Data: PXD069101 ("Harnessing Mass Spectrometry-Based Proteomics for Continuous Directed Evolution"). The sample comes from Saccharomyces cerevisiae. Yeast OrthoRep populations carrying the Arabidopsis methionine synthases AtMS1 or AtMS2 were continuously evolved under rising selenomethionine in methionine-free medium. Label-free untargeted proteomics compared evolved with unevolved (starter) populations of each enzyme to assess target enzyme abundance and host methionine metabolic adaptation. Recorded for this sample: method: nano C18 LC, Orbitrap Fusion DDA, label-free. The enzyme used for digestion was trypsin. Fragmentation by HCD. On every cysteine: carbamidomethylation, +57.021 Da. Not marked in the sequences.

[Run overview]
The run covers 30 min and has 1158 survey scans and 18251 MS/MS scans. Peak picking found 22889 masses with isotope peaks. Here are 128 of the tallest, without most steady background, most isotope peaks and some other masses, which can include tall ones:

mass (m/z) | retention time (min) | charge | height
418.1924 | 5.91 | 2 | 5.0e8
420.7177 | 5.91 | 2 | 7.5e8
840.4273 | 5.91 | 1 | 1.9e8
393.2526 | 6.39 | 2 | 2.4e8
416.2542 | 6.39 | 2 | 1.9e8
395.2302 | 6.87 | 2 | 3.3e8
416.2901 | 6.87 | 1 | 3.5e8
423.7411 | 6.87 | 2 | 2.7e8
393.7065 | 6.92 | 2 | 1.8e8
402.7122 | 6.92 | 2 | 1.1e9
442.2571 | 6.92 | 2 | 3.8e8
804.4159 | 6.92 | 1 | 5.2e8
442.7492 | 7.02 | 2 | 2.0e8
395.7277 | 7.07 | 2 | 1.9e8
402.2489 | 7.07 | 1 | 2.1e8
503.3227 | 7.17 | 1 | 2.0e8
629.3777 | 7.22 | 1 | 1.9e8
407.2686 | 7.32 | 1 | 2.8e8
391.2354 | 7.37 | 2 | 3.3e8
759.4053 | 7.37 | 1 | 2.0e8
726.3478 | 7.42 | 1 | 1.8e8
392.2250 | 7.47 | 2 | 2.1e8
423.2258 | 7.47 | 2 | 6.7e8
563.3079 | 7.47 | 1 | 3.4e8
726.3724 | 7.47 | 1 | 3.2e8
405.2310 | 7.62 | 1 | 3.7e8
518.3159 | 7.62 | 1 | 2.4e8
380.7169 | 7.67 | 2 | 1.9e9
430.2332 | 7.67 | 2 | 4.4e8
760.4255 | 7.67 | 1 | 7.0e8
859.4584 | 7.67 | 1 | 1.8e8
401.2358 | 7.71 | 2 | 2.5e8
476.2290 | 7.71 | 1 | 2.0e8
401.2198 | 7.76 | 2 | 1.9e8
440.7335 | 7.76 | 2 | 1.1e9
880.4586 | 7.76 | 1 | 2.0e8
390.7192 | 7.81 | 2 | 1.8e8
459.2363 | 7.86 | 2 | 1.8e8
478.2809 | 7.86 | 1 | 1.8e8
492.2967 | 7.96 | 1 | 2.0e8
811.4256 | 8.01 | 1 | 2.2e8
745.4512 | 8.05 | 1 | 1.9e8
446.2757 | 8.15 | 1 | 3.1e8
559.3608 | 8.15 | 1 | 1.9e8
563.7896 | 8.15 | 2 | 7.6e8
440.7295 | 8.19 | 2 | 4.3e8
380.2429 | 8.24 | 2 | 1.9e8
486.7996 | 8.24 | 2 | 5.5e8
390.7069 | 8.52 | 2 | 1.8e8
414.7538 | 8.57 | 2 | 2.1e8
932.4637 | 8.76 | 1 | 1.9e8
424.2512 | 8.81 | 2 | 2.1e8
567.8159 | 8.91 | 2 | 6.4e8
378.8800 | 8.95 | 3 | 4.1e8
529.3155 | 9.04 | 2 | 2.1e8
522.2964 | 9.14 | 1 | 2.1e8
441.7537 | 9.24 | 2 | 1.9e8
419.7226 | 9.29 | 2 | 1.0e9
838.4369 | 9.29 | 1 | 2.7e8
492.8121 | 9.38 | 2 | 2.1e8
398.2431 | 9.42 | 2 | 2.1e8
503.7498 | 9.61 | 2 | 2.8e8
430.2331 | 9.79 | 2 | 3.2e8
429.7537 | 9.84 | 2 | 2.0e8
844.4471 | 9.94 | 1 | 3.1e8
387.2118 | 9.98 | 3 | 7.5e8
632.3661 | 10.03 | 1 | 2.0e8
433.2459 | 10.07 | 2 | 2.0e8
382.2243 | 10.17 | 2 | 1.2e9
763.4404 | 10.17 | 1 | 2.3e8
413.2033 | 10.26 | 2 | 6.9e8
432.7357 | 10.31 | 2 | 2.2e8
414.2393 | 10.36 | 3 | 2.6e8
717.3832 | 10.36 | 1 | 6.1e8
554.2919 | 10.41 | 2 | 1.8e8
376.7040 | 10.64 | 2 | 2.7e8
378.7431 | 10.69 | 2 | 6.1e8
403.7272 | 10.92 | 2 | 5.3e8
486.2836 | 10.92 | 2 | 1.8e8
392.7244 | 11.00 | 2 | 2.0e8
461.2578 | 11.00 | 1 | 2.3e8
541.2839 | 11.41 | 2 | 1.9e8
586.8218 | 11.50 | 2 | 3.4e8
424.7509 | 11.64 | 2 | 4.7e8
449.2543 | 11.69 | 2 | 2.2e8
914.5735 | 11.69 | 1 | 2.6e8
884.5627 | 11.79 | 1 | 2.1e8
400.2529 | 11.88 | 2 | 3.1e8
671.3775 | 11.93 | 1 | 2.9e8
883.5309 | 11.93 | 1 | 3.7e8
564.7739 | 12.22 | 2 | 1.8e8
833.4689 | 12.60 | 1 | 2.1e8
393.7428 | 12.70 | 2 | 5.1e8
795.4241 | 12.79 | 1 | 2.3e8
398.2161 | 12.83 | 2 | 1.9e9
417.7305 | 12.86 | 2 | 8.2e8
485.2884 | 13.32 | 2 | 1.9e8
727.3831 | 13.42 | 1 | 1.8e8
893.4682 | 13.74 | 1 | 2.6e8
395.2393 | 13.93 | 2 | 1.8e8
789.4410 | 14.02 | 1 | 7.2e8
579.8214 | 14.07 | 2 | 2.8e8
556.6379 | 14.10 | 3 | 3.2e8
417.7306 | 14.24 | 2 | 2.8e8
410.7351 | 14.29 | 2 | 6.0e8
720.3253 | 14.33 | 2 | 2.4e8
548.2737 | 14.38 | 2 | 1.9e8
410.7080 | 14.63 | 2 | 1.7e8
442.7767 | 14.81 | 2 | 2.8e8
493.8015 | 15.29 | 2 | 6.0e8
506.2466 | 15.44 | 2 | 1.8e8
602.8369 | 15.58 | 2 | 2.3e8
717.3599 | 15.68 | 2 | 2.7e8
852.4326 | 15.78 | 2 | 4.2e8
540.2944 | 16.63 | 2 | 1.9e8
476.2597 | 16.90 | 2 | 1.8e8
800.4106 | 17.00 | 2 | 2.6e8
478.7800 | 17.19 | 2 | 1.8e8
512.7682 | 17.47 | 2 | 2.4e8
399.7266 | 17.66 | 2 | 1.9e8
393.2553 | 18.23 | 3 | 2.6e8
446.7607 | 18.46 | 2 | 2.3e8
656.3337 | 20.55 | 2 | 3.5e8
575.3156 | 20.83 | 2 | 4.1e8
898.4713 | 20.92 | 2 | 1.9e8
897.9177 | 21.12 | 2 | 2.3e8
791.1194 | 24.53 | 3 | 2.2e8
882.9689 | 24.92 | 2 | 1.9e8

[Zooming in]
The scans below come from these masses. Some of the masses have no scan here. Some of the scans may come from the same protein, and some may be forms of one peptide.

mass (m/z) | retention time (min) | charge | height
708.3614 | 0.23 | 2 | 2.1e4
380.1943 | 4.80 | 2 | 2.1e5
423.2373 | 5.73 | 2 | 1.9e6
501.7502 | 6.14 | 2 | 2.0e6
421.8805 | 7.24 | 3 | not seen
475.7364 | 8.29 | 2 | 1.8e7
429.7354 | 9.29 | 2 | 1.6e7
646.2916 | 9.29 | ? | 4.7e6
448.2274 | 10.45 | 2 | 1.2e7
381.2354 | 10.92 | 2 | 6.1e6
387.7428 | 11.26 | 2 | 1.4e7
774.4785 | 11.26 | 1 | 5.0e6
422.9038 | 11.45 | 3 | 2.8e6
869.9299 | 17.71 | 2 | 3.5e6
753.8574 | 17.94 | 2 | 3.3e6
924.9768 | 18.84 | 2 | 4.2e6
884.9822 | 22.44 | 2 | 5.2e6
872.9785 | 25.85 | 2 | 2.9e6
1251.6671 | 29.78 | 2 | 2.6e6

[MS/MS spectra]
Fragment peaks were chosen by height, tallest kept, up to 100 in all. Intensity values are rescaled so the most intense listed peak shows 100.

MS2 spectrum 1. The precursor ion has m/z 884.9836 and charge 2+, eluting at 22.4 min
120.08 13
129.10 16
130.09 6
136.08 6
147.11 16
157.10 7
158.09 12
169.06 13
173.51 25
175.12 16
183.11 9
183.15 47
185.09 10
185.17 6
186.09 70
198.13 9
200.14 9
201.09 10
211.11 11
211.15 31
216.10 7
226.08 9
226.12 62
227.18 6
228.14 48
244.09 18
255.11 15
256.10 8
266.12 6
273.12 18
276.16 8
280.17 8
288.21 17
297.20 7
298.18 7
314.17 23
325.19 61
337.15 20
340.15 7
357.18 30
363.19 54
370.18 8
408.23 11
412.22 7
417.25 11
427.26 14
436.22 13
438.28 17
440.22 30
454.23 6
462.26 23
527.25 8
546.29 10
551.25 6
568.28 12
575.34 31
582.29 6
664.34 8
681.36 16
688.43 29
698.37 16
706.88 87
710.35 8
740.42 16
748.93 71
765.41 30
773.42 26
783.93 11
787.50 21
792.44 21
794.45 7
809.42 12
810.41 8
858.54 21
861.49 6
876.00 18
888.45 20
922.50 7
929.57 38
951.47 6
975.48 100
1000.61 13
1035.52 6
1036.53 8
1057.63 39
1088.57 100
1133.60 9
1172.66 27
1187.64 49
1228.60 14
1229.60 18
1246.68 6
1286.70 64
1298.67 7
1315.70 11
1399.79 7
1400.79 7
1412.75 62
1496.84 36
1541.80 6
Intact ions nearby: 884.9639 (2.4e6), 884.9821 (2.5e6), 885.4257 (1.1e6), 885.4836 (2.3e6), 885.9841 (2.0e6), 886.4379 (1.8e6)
Fragment matches: y1 +K at 147.11 | y2 +E at 276.16 | y3 +S at 363.19 | y4 +V at 462.26 | y5 +L at 575.34 | y6 +I at 688.43 | y7 +V at 787.50 | y8 +A at 858.54 | y9 +A at 929.57 | y10 +A at 1000.61 | y11 +G at 1057.63 | y12 +D at 1172.66 | y13 +N at 1286.70 | y14 +I at 1399.79 | y15 +P at 1496.84 | y15 2+ at 748.93 | y16 2+ +S at 792.44 | b2 +NA at 186.09 | b3 +S at 273.12 | b4 +P at 370.18 | y1-H2O at 129.10 | y1-NH3 at 130.09 | y15-NH3 2+ at 740.42 | y16-NH3 2+ at 783.93 | b2-NH3 at 169.06 | b3-H2O at 255.11 | b3-NH3 at 256.10 | a2 at 158.09 | internal DGA at 244.09 | internal SPI-H2O at 280.17 | internal SPI at 298.18 | internal PIN at 325.19 | internal SPIN at 412.22 | internal PIND at 440.22 | internal PINDGA at 568.28 | y14 iso1 at 1400.79
Top hit: NASPINDGAAAVILVSEK (confident, 99%)
Source protein: Acetyl-CoA acetyltransferase (ERG10, P41338)

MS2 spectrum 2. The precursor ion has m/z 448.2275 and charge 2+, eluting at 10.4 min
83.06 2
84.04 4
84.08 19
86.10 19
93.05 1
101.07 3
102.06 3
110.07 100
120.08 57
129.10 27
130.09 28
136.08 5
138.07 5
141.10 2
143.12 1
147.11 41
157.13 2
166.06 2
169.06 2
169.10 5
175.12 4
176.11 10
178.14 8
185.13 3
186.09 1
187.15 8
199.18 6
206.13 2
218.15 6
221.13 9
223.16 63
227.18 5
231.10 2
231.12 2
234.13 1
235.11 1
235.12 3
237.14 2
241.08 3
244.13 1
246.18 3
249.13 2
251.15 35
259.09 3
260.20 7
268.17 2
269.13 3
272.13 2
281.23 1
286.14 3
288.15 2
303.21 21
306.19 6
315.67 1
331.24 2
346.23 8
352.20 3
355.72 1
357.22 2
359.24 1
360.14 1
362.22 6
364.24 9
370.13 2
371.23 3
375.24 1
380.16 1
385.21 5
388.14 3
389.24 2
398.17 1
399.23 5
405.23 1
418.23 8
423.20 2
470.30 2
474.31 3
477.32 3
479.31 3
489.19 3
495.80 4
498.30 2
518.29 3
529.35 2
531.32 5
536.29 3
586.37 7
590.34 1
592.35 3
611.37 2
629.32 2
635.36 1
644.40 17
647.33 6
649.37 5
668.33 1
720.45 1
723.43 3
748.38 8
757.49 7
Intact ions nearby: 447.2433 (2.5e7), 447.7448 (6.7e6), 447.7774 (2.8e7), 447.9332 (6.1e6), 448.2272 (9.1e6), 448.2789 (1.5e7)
Fragment matches: y1 +K at 147.11 | y2 +I at 260.20 | y3 +E at 389.24 | y4 +E at 518.29 | y5 +E at 647.33 | y6 +T at 748.38 | b2 +FT at 249.13 | y1-H2O at 129.10 | y1-NH3 at 130.09 | y3-H2O at 371.23 | y5-H2O at 629.32 | b2-H2O at 231.12 | a2 at 221.13 | internal TEE at 360.14 | internal EEE-H2O at 370.13 | internal EEE at 388.14 | internal TEEE at 489.19 | E-H2O immonium at 84.04 | K-NH3 immonium at 84.08 | L/I immonium at 86.10 | E immonium at 102.06 | F immonium at 120.08
Top hit: FTEEEIK (likely, 70%); FTEEELK (unlikely, 30%)
I/L variants: identical fragment masses.
Source protein: Protein PBDC1 homolog (YPL225W, Q08971) (or a close relative)
Further peaks fit a co-eluting peptide: HIIIDGVK (2+, m/z 447.78): y2 at 246.18 | b2 at 251.15 | y3 at 303.21 | b3 at 364.24 | y4 at 418.23 | b4 at 477.32 | y5 at 531.32 | b5 at 592.35 | y6 at 644.40 | b6 at 649.37 | y7 at 757.49

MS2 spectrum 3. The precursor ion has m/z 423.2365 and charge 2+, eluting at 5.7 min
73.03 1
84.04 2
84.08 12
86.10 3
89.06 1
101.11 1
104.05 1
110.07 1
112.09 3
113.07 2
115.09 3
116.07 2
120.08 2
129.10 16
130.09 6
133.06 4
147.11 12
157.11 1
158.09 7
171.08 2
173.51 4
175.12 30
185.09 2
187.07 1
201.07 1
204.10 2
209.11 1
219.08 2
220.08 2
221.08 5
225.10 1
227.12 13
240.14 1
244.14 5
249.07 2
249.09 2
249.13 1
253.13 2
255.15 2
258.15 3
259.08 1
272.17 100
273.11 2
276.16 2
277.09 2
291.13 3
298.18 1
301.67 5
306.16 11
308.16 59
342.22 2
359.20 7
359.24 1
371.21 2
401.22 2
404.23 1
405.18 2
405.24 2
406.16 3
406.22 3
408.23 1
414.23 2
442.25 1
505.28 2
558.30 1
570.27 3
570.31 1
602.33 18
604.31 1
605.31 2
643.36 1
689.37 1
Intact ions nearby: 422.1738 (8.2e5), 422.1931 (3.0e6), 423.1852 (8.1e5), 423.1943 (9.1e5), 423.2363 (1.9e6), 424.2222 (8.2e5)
Fragment matches: y1 +R at 175.12 | y3 +QT at 404.23 | y4 +T at 505.28 | y5 +P at 602.33 | y5 2+ at 301.67 | b2 +SR at 244.14 | b4 +PT at 442.25 | b5 +Q at 570.31 | y1-H2O at 157.11 | y1-NH3 at 158.09 | y6-NH3 2+ at 371.21 | b2-NH3 at 227.12 | p-H2O 2+ at 414.23 | Q-NH3 immonium at 84.04 | R-NH3 immonium at 112.09
Top hit: SRPTQTR (confident, 99%)
Source protein: Mitochondrial intermembrane space cysteine motif-containing protein MIX17 (MIX17, Q03667)

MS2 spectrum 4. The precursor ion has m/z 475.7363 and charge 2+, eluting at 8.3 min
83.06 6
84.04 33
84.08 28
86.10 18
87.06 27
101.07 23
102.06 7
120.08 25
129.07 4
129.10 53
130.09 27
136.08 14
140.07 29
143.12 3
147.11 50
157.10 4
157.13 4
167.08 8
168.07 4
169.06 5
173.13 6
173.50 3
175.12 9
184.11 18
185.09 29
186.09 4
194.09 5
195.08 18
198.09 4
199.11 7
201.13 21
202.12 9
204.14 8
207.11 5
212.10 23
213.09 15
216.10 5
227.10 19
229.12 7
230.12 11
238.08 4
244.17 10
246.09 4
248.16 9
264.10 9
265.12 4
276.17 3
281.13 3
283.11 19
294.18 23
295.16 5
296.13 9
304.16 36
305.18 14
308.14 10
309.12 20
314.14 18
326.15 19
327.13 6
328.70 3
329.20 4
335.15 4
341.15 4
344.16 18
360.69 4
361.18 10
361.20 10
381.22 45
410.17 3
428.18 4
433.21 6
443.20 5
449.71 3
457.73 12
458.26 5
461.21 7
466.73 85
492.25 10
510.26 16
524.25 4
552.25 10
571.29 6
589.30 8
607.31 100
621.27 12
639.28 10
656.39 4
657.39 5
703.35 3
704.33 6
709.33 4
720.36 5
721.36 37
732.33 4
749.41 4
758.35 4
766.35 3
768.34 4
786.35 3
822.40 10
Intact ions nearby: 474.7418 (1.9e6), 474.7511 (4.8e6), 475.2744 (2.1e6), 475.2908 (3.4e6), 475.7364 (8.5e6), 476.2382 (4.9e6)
Fragment matches: y1 +K at 147.11 | y2 +F at 294.18 | y3 +S at 381.22 | y4 +E at 510.26 | y5 +P at 607.31 | y5 2+ at 304.16 | y6 +N at 721.36 | y6 2+ at 361.18 | y7 +T at 822.40 | b2 +QT at 230.12 | b3 +N at 344.16 | y1-H2O at 129.10 | y1-NH3 at 130.09 | y2-H2O at 276.17 | y4-H2O at 492.25 | y5-H2O at 589.30 | y5-H2O 2+ at 295.16 | y6-H2O at 703.35 | y6-NH3 at 704.33 | b2-H2O at 212.10 | b2-NH3 at 213.09 | b3-H2O at 326.15 | b3-NH3 at 327.13 | b5-H2O at 552.25 | b6-H2O at 639.28 | b7-H2O at 786.35 | a1 at 101.07 | a2 at 202.12 | p-H2O 2+ at 466.73 | internal TN-H2O at 198.09 | internal PE-CO at 199.11 | internal TN at 216.10 | internal PE at 227.10 | internal PES-H2O at 296.13 | internal PES at 314.14 | internal NPE at 341.15 | internal NPES at 428.18 | internal PESF at 461.21 | E-H2O immonium at 84.04 | K-NH3 immonium at 84.08 | N immonium at 87.06 | E immonium at 102.06 | F immonium at 120.08
Top hit: QTNPESFK (confident, 99%)
Source protein: Mitochondrial GTP/GDP carrier protein 1 (GGC1, P38988)

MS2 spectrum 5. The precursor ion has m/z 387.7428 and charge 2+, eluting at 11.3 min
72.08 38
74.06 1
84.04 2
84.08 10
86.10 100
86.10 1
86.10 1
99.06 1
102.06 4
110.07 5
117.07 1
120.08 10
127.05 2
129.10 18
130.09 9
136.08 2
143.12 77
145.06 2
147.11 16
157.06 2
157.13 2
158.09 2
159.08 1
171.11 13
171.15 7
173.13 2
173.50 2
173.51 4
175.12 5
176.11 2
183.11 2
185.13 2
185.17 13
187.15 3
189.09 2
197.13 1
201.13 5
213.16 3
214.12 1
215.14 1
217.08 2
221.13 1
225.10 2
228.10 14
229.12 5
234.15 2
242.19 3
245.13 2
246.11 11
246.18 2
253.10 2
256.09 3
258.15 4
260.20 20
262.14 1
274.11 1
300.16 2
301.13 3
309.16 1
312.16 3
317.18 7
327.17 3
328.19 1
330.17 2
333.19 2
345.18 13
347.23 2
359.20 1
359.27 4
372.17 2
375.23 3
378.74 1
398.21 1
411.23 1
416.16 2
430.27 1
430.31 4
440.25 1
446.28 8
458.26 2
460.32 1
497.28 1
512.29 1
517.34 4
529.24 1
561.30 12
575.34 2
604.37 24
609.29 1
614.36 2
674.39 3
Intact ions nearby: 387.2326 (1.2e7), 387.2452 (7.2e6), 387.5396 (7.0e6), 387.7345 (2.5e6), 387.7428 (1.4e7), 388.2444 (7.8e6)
Fragment matches: y1 +K at 147.11 | y2 +L at 260.20 | y3 +V at 359.27 | y4 +A at 430.31 | y5 +S at 517.34 | y6 +S at 604.37 | b2 +GL at 171.11 | b3 +S at 258.15 | b4 +S at 345.18 | y1-H2O at 129.10 | y1-NH3 at 130.09 | y2-H2O at 242.19 | b4-H2O at 327.17 | b5-H2O at 398.21 | b6-H2O at 497.28 | a2 at 143.12 | a4 at 317.18 | p-H2O 2+ at 378.74 | internal SA at 159.08 | internal LS-CO at 173.13 | internal LS-H2O at 183.11 | internal VL-CO at 185.17 | internal LS at 201.13 | internal VL at 213.16 | internal SSA-H2O at 228.10 | internal SSA at 246.11 | internal LSSA at 359.20 | V immonium at 72.08 | K-NH3 immonium at 84.08 | L/I immonium at 86.10
Top hit: GLSSAVLK (confident, 99%)
Source protein: Dolichol-phosphate mannosyltransferase (DPM1, P14020)

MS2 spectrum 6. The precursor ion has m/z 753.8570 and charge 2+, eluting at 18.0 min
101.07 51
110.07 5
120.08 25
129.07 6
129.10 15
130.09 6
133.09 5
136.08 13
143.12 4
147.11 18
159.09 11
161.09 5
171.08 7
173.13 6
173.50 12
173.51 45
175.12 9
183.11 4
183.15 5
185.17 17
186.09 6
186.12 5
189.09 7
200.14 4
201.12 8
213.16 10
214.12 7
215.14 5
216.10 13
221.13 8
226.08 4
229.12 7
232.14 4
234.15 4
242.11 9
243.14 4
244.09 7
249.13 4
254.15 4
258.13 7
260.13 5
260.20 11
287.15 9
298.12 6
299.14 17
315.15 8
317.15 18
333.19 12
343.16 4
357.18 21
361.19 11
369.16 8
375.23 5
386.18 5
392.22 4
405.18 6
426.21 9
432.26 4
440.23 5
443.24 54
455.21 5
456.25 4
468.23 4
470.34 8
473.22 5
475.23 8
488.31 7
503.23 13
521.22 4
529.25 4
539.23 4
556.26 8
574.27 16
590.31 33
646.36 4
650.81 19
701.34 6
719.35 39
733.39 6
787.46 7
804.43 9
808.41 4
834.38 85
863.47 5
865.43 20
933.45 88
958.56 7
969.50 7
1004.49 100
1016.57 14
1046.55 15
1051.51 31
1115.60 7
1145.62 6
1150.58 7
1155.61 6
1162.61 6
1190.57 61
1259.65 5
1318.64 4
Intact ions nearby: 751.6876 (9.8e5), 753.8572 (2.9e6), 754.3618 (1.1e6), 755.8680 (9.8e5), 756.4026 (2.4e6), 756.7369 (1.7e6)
Fragment matches: y1 +R at 175.12 | y2 +G at 232.14 | y4 +PN at 443.24 | y5 +F at 590.31 | y6 +E at 719.35 | y7 +D at 834.38 | y8 +V at 933.45 | y9 +A at 1004.49 | y10 +W at 1190.57 | y11 +Q at 1318.64 | b2 +TS at 189.09 | b3 +Q at 317.15 | b4 +W at 503.23 | b5 +A at 574.27 | y4-NH3 at 426.21 | y6-H2O at 701.34 | y11-H2O 2+ at 650.81 | b2-H2O at 171.08 | b3-H2O at 299.14 | b5-H2O at 556.26 | a2 at 161.09 | a4 at 475.23 | internal SQ at 216.10 | internal WA at 258.13 | internal QW-CO at 287.15 | internal QW at 315.15 | internal QWA at 386.18 | internal SQWA at 473.22 | Q immonium at 101.07 | F immonium at 120.08 | W immonium at 159.09
Top hit: TSQWAVDEFPNGR (confident, 99%)
Source protein: Methylenetetrahydrofolate reductase 2 (MET13, P53128)
Further peaks fit a co-eluting peptide: FTNETQEAVLDLK (2+, m/z 754.39): y1 at 147.11 | b2 at 249.13 | y2 at 260.20 | y3 at 375.23 | y4 at 488.31 | y7 at 787.46 | y9 at 1016.57 | y10 at 1145.62 | y11 at 1259.65

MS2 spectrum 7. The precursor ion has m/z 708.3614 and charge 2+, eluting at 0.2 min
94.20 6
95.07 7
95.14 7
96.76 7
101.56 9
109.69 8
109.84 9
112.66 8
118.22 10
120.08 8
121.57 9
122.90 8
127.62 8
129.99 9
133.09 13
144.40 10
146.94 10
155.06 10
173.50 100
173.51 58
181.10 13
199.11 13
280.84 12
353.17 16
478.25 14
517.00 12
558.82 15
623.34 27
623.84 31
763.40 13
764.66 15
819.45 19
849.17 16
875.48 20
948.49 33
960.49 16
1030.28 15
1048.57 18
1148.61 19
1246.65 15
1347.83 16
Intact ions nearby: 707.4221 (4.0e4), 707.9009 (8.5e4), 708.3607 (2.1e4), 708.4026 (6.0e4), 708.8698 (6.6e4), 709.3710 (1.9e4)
Fragment matches: no assignments
Top hit: no reliable match

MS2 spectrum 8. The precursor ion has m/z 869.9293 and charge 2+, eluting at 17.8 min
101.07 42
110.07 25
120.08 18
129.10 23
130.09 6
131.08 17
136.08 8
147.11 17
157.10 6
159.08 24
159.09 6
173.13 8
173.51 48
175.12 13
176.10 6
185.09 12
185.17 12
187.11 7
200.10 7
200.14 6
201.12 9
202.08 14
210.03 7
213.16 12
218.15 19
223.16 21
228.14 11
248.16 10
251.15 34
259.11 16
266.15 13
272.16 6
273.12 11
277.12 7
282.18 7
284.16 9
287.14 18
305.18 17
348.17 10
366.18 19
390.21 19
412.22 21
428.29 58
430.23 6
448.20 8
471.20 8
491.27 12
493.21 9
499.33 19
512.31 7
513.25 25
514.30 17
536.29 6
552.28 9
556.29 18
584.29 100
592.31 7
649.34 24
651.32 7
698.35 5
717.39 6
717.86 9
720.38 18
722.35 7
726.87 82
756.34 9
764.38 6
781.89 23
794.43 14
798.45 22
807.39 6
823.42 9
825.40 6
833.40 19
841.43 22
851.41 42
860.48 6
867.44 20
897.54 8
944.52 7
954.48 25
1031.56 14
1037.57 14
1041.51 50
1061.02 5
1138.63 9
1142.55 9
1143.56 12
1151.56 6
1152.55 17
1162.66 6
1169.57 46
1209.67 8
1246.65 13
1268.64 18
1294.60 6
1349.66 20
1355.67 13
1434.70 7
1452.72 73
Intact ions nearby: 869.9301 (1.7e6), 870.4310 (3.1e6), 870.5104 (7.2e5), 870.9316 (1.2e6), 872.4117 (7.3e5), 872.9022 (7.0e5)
Fragment matches: y1 +K at 147.11 | y2 +A at 218.15 | y3 +S at 305.18 | y4 +W at 491.27 | y5 +T at 592.31 | y6 +G at 649.34 | y7 +A at 720.38 | y8 +F at 867.44 | y9 +S at 954.48 | y10 +S at 1041.51 | y11 +Q at 1169.57 | y12 +V at 1268.64 | y13 +S at 1355.67 | y14 +P at 1452.72 | y14 2+ at 726.87 | b2 +SA at 159.08 | b3 +Q at 287.14 | b7 at 698.35 | y1-H2O at 129.10 | y1-NH3 at 130.09 | y2-H2O at 200.14 | y2-NH3 at 201.12 | y11-H2O at 1151.56 | y14-H2O at 1434.70 | y14-H2O 2+ at 717.86 | y15-H2O 2+ at 781.89 | b4-H2O at 366.18 | b6-H2O at 552.28 | a2 at 131.08 | internal PSV-H2O at 266.15 | internal PSV at 284.16 | internal QPSV at 412.22 | Q immonium at 101.07 | F immonium at 120.08 | W immonium at 159.09
Top hit: SAQPSVQSSFAGTWSAK (confident, 99%)
Source protein: Fatty acid synthase subunit alpha (FAS2, P19097)

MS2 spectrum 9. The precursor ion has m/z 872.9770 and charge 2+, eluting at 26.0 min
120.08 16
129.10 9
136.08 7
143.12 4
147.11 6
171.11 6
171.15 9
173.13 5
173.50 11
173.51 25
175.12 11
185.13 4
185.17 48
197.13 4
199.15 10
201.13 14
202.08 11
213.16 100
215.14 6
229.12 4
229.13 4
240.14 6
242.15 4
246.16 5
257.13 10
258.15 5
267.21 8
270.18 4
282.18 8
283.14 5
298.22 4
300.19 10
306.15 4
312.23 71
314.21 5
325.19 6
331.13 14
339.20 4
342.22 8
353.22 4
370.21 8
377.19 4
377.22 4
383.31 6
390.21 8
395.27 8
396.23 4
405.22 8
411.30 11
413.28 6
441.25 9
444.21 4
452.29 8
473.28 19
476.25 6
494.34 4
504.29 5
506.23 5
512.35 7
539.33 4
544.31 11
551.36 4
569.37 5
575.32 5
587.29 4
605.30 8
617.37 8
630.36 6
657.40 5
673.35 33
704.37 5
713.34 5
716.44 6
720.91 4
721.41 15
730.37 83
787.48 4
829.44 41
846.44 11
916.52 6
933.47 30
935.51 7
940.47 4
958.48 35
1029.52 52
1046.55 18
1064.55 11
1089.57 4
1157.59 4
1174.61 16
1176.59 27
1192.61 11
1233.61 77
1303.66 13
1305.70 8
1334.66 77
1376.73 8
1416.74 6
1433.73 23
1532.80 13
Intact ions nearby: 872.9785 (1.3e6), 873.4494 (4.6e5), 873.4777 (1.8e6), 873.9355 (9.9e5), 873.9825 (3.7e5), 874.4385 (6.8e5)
Fragment matches: y1 +R at 175.12 | y2 +A at 246.16 | y4 +GS at 390.21 | y6 +PW at 673.35 | y7 +G at 730.37 | y8 +V at 829.44 | y9 +E at 958.48 | y10 +A at 1029.52 | y11 +F at 1176.59 | y12 +G at 1233.61 | y13 +T at 1334.66 | y14 +V at 1433.73 | y15 +V at 1532.80 | b2 +VI at 213.16 | b3 +V at 312.23 | b4 +V at 411.30 | b5 +T at 512.35 | b6 +G at 569.37 | b7 +F at 716.44 | b8 +A at 787.48 | b9 +E at 916.52 | y2-NH3 at 229.13 | y7-NH3 at 713.34 | y9-H2O at 940.47 | b5-H2O at 494.34 | b6-H2O at 551.36 | a2 at 185.17 | a4 at 383.31 | internal VV-CO at 171.15 | internal VT-CO at 173.13 | internal VV at 199.15 | internal VT at 201.13 | internal EV at 229.12 | internal VTG-H2O at 240.14 | internal VTG at 258.15 | internal VVT-H2O at 282.18 | internal VVT at 300.19 | internal TGF at 306.15 | internal TGFA at 377.19 | internal VTGF at 405.22 | internal IVVT at 413.28 | F immonium at 120.08
Top hit: VIVVTGFAEVGPWGSAR (confident, 99%)
Source protein: Fatty acid synthase subunit alpha (FAS2, P19097)

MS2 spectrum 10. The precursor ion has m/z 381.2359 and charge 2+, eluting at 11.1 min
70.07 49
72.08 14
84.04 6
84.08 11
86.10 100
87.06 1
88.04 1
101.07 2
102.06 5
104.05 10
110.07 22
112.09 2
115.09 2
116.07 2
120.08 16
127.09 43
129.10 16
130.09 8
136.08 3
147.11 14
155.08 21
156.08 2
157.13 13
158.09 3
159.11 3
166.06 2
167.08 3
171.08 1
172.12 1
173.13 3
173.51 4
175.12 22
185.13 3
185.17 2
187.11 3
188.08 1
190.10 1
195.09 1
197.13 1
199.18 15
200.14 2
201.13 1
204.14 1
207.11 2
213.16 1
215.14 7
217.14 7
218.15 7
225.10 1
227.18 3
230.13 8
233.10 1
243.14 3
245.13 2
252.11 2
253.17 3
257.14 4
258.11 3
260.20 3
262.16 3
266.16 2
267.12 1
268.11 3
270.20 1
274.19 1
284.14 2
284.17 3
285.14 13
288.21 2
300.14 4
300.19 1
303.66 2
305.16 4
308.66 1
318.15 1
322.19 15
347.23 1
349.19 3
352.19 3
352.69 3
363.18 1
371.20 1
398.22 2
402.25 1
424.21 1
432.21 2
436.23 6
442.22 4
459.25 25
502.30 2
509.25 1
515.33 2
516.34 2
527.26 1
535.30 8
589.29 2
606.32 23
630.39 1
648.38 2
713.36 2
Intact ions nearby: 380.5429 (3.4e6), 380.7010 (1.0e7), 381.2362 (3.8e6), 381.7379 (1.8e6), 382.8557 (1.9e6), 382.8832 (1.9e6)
Fragment matches: y1 +K at 147.11 | y2 +A at 218.15 | y3 +M at 349.19 | y4 +S at 436.23 | y5 +V at 535.30 | y6 +I at 648.38 | b2 +II at 227.18 | y1-H2O at 129.10 | y1-NH3 at 130.09 | y2-H2O at 200.14 | y2-NH3 at 201.13 | a2 at 199.18 | internal VSM-H2O at 300.14 | internal IVS at 300.19 | internal VSM at 318.15 | V immonium at 72.08 | K-NH3 immonium at 84.08 | L/I immonium at 86.10 | M immonium at 104.05
Top hit: IIVSMAK (confident, 99%)
Source protein: S-methyl-5'-thioadenosine phosphorylase (MEU1, Q07938)

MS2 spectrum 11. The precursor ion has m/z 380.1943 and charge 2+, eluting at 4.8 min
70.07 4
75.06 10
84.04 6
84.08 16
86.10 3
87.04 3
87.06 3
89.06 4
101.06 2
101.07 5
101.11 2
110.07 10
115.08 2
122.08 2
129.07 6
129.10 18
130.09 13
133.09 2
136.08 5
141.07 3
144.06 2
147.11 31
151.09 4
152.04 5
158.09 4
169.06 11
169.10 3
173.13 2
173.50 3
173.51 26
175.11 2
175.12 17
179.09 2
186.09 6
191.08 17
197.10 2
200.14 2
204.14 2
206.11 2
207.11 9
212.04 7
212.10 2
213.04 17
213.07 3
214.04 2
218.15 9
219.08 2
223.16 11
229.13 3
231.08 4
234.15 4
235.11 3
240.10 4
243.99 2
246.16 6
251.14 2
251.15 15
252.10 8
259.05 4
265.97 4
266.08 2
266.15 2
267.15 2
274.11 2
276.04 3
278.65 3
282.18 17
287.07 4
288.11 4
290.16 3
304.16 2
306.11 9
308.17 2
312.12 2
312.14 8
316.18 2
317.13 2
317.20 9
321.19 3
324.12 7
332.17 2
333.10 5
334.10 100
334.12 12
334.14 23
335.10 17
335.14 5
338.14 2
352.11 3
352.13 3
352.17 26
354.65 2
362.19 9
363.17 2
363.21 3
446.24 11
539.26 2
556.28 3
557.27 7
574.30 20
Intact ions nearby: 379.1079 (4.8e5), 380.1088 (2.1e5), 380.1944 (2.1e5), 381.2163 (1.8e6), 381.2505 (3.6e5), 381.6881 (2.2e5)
Fragment matches: y1 +R at 175.12 | y2 +A at 246.16 | y3 +A at 317.20 | y4 +E at 446.24 | y5 +Q at 574.30 | b2 +GQ at 186.09 | y2-NH3 at 229.13 | y5-H2O at 556.28 | y5-NH3 at 557.27 | y5-H2O 2+ at 278.65 | b2-NH3 at 169.06 | a2 at 158.09 | E-H2O immonium at 84.04 | Q immonium at 101.07
Top hit: GQQEAAR (probable, 90%)
Source protein: Phosphoglycerate mutase 1 (GPM1, P00950)

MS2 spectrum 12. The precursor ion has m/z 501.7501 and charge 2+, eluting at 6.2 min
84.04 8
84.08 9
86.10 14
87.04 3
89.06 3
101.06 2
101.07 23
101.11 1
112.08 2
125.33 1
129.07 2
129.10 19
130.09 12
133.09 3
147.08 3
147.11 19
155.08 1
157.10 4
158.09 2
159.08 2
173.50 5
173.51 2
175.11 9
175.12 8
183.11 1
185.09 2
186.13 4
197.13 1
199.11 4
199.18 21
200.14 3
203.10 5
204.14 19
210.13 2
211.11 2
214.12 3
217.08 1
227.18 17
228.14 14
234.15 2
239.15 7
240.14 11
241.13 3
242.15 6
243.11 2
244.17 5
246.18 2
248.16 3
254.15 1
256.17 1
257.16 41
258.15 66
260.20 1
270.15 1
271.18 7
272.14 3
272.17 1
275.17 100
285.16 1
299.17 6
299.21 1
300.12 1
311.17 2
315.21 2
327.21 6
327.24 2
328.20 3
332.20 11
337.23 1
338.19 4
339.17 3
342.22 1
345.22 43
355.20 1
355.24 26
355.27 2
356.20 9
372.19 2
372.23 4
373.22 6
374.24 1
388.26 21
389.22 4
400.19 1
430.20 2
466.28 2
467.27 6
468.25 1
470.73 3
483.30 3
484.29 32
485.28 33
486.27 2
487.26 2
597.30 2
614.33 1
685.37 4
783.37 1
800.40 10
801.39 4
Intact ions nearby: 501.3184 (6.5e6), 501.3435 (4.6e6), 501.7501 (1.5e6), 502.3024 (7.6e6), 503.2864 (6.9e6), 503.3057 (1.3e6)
Fragment matches: y1 +K at 147.11 | y3 +PA at 315.21 | y4 +G at 372.23 | y5 +N at 486.27 | y6 +Q at 614.33 | y7 +A at 685.37 | y8 +D at 800.40 | b2 +TT at 203.10 | y1-H2O at 129.10 | y1-NH3 at 130.09 | y2-H2O at 200.14 | y4-NH3 at 355.20 | y6-NH3 at 597.30 | y8-NH3 at 783.37 | b2-H2O at 185.09 | b3-H2O at 300.12 | a2 at 175.11 | Q-NH3 immonium at 84.04 | K-NH3 immonium at 84.08 | Q immonium at 101.07 | K immonium at 101.11
Top hit: TTDAQNGPAK (probable, 90%)
Source protein: D-arabinono-1,4-lactone oxidase (ALO1, P54783)

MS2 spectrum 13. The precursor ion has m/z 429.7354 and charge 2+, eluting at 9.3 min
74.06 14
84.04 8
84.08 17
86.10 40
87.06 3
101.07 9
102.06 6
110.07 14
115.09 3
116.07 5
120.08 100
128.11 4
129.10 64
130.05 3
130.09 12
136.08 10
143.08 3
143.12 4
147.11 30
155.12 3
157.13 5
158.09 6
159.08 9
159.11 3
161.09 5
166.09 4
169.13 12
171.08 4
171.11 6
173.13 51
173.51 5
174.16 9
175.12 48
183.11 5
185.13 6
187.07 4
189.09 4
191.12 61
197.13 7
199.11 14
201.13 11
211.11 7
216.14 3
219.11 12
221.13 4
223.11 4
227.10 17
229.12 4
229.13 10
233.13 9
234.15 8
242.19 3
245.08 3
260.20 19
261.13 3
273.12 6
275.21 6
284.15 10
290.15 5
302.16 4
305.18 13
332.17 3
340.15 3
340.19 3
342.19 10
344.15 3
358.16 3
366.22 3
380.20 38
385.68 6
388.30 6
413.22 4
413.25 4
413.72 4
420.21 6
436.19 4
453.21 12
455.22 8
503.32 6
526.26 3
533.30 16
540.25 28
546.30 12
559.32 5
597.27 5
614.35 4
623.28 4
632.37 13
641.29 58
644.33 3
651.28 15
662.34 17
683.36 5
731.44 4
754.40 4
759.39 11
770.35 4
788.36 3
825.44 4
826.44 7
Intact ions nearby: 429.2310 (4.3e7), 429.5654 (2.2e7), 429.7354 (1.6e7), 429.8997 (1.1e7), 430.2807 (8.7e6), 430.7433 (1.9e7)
Fragment matches: y1 +K at 147.11 | y2 +S at 234.15 | y3 +A at 305.18 | y4 +D at 420.21 | y5 +L at 533.30 | y6 +E at 662.34 | y7 +P at 759.39 | y7 2+ at 380.20 | b2 +VP at 197.13 | y1-H2O at 129.10 | y1-NH3 at 130.09 | y2-H2O at 216.14 | y6-H2O at 644.33 | a2 at 169.13 | E-H2O immonium at 84.04 | K-NH3 immonium at 84.08 | L/I immonium at 86.10 | E immonium at 102.06
Top hit: VPELDASK (confident, 99%)
Source protein: Acetyl-CoA acetyltransferase (ERG10, P41338)

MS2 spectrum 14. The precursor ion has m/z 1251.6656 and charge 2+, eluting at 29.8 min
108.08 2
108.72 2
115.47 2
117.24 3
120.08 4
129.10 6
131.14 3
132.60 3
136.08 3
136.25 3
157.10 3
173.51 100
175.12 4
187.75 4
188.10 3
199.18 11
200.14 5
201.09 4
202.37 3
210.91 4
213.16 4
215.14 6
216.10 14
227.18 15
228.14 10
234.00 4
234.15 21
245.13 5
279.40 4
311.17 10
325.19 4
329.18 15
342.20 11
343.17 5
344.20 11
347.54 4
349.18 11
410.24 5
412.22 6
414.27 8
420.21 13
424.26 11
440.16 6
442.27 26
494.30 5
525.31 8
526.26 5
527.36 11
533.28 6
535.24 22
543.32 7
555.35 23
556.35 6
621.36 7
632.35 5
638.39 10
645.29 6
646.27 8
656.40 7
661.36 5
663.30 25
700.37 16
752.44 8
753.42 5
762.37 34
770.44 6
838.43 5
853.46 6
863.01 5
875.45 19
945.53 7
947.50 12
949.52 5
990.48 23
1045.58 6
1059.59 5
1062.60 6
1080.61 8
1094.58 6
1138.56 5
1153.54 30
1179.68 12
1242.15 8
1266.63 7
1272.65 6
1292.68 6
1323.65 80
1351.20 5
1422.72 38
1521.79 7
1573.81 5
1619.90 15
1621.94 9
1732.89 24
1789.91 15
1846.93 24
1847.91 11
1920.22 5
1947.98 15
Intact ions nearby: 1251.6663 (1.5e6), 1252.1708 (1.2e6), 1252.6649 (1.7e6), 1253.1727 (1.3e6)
Fragment matches: y2 +SK at 234.15 | y3 +D at 349.18 | y4 +A at 420.21 | y5 +D at 535.24 | y6 +Q at 663.30 | y7 +V at 762.37 | y8 +I at 875.45 | y9 +D at 990.48 | y10 +Y at 1153.54 | y11 +L at 1266.63 | y12 +G at 1323.65 | y13 +V at 1422.72 | y14 +V at 1521.79 | y16 +PN at 1732.89 | y17 +G at 1789.91 | y18 +G at 1846.93 | y19 +T at 1947.98 | b2 +IL at 227.18 | b4 +TN at 442.27 | b5 +L at 555.35 | b6 +T at 656.40 | b8 +GG at 770.44 | b11 +PNV at 1080.61 | b12 +V at 1179.68 | y1-H2O at 129.10 | y6-H2O at 645.29 | y6-NH3 at 646.27 | b4-H2O at 424.26 | b6-H2O at 638.39 | b8-H2O at 752.44 | b8-NH3 at 753.42 | b11-H2O at 1062.60 | a2 at 199.18 | a4 at 414.27 | a5 at 527.36 | internal VG at 157.10 | internal TN-CO at 188.10 | internal NL-CO at 200.14 | internal IV at 213.16 | internal LT at 215.14 | internal TN at 216.10 | internal NL at 228.14 | internal PNV at 311.17 | internal LTN at 329.18 | internal VQD at 343.17 | internal PNVV at 410.24 | Y immonium at 136.08
Top hit: ILTNLTGGPNVVGLYDIVQDADSK (confident, 99%)
Source protein: Casein kinase II subunit alpha' (CKA2, P19454)

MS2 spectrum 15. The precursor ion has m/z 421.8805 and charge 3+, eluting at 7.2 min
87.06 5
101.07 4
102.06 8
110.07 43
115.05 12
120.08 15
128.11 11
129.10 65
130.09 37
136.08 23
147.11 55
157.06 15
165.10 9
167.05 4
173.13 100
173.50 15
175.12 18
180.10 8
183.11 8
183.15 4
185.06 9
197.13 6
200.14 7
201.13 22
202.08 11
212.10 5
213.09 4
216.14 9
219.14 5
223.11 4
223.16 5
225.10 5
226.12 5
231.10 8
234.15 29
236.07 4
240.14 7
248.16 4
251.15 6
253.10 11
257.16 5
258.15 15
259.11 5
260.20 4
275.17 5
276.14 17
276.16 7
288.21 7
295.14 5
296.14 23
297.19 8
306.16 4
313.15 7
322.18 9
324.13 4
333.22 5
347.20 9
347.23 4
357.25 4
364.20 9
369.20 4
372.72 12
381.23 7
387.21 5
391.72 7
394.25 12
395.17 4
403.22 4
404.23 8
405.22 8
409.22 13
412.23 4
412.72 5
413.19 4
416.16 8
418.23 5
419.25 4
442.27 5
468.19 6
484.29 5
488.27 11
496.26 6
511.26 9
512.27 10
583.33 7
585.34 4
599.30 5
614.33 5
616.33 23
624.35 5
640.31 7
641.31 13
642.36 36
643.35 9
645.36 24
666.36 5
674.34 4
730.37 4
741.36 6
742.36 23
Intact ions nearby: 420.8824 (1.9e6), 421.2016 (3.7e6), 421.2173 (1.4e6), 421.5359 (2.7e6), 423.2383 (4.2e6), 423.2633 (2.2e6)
Fragment matches: y1 +K at 147.11 | y2 +S at 234.15 | y3 +I at 347.23 | y6 +PNS at 645.36 | y1-H2O at 129.10 | y1-NH3 at 130.09 | y2-H2O at 216.14 | N immonium at 87.06
Top hit: TTNTNSPNSISK (probable, 90%)
Source protein: Inhibitory regulator protein IRA1 (IRA1, P18963)

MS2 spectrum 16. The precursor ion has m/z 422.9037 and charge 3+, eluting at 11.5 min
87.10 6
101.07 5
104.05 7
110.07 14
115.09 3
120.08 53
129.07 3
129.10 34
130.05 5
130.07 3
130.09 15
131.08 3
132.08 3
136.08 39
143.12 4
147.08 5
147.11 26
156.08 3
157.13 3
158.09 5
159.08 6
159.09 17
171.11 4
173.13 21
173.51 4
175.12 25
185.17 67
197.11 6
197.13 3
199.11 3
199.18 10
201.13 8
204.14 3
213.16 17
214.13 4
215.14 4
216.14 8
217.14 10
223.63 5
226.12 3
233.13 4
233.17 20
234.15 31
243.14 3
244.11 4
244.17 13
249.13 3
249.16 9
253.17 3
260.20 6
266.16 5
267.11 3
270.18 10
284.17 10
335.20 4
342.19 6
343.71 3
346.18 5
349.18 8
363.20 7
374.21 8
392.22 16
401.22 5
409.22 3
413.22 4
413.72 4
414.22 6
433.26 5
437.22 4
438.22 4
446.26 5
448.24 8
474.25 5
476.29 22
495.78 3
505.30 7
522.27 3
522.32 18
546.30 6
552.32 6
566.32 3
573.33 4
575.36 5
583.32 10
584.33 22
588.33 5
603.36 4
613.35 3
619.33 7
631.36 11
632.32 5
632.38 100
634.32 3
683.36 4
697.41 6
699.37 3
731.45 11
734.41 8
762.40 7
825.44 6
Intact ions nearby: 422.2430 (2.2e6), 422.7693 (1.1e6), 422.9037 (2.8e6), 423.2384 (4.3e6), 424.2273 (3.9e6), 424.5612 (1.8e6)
Fragment matches: y1 +K at 147.11 | y2 +S at 234.15 | y3 +T at 335.20 | y4 +G at 392.22 | y5 +I at 505.30 | y9 2+ at 495.78 | y10 2+ +I at 552.32 | b3 +YIR at 433.26 | b5 +PT at 631.36 | b6 +M at 762.40 | y1-H2O at 129.10 | y1-NH3 at 130.09 | y2-H2O at 216.14 | y4-H2O at 374.21 | b5-H2O at 613.35 | a2 at 249.16 | a5 at 603.36 | a6 at 734.41 | M immonium at 104.05 | Y immonium at 136.08
Top hit: YIRPTMIGTSK (confident, 99%)
Source protein: Branched-chain-amino-acid aminotransferase, mitochondrial (BAT1, P38891)

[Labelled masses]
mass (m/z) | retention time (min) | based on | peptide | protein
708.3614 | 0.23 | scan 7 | unknown | -
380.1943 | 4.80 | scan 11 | GQQEAAR | GPM1
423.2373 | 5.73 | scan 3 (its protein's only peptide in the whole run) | SRPTQTR | MIX17 (rests on one peptide)
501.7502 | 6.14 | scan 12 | TTDAQNGPAK | ALO1
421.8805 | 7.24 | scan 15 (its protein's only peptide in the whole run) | TTNTNSPNSISK | IRA1 (rests on one peptide)
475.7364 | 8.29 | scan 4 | QTNPESFK | GGC1
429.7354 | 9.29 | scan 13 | VPELDASK | ERG10
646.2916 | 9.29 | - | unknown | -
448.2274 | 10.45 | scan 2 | FTEEEIK (I or L uncertain) | YPL225W (or a close relative)
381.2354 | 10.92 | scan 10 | IIVSMAK | MEU1
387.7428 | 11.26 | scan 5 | GLSSAVLK | DPM1
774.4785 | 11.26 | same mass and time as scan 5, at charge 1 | GLSSAVLK | DPM1
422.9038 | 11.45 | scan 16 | YIRPTMIGTSK | BAT1
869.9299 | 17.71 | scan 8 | SAQPSVQSSFAGTWSAK | FAS2
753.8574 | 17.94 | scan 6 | TSQWAVDEFPNGR | MET13
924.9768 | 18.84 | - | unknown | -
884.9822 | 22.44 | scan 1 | NASPINDGAAAVILVSEK | ERG10
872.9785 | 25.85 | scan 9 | VIVVTGFAEVGPWGSAR | FAS2
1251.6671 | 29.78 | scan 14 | ILTNLTGGPNVVGLYDIVQDADSK | CKA2

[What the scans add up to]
- Scans 1 and 13: 2 peptides of Acetyl-CoA acetyltransferase (ERG10, P41338). These scans cover residues 42-49 and 250-267 of its 398 residues.
- Scans 8 and 9: 2 peptides of Fatty acid synthase subunit alpha (FAS2, P19097). These scans cover residues 1018-1034 and 1800-1816 of its 1887 residues.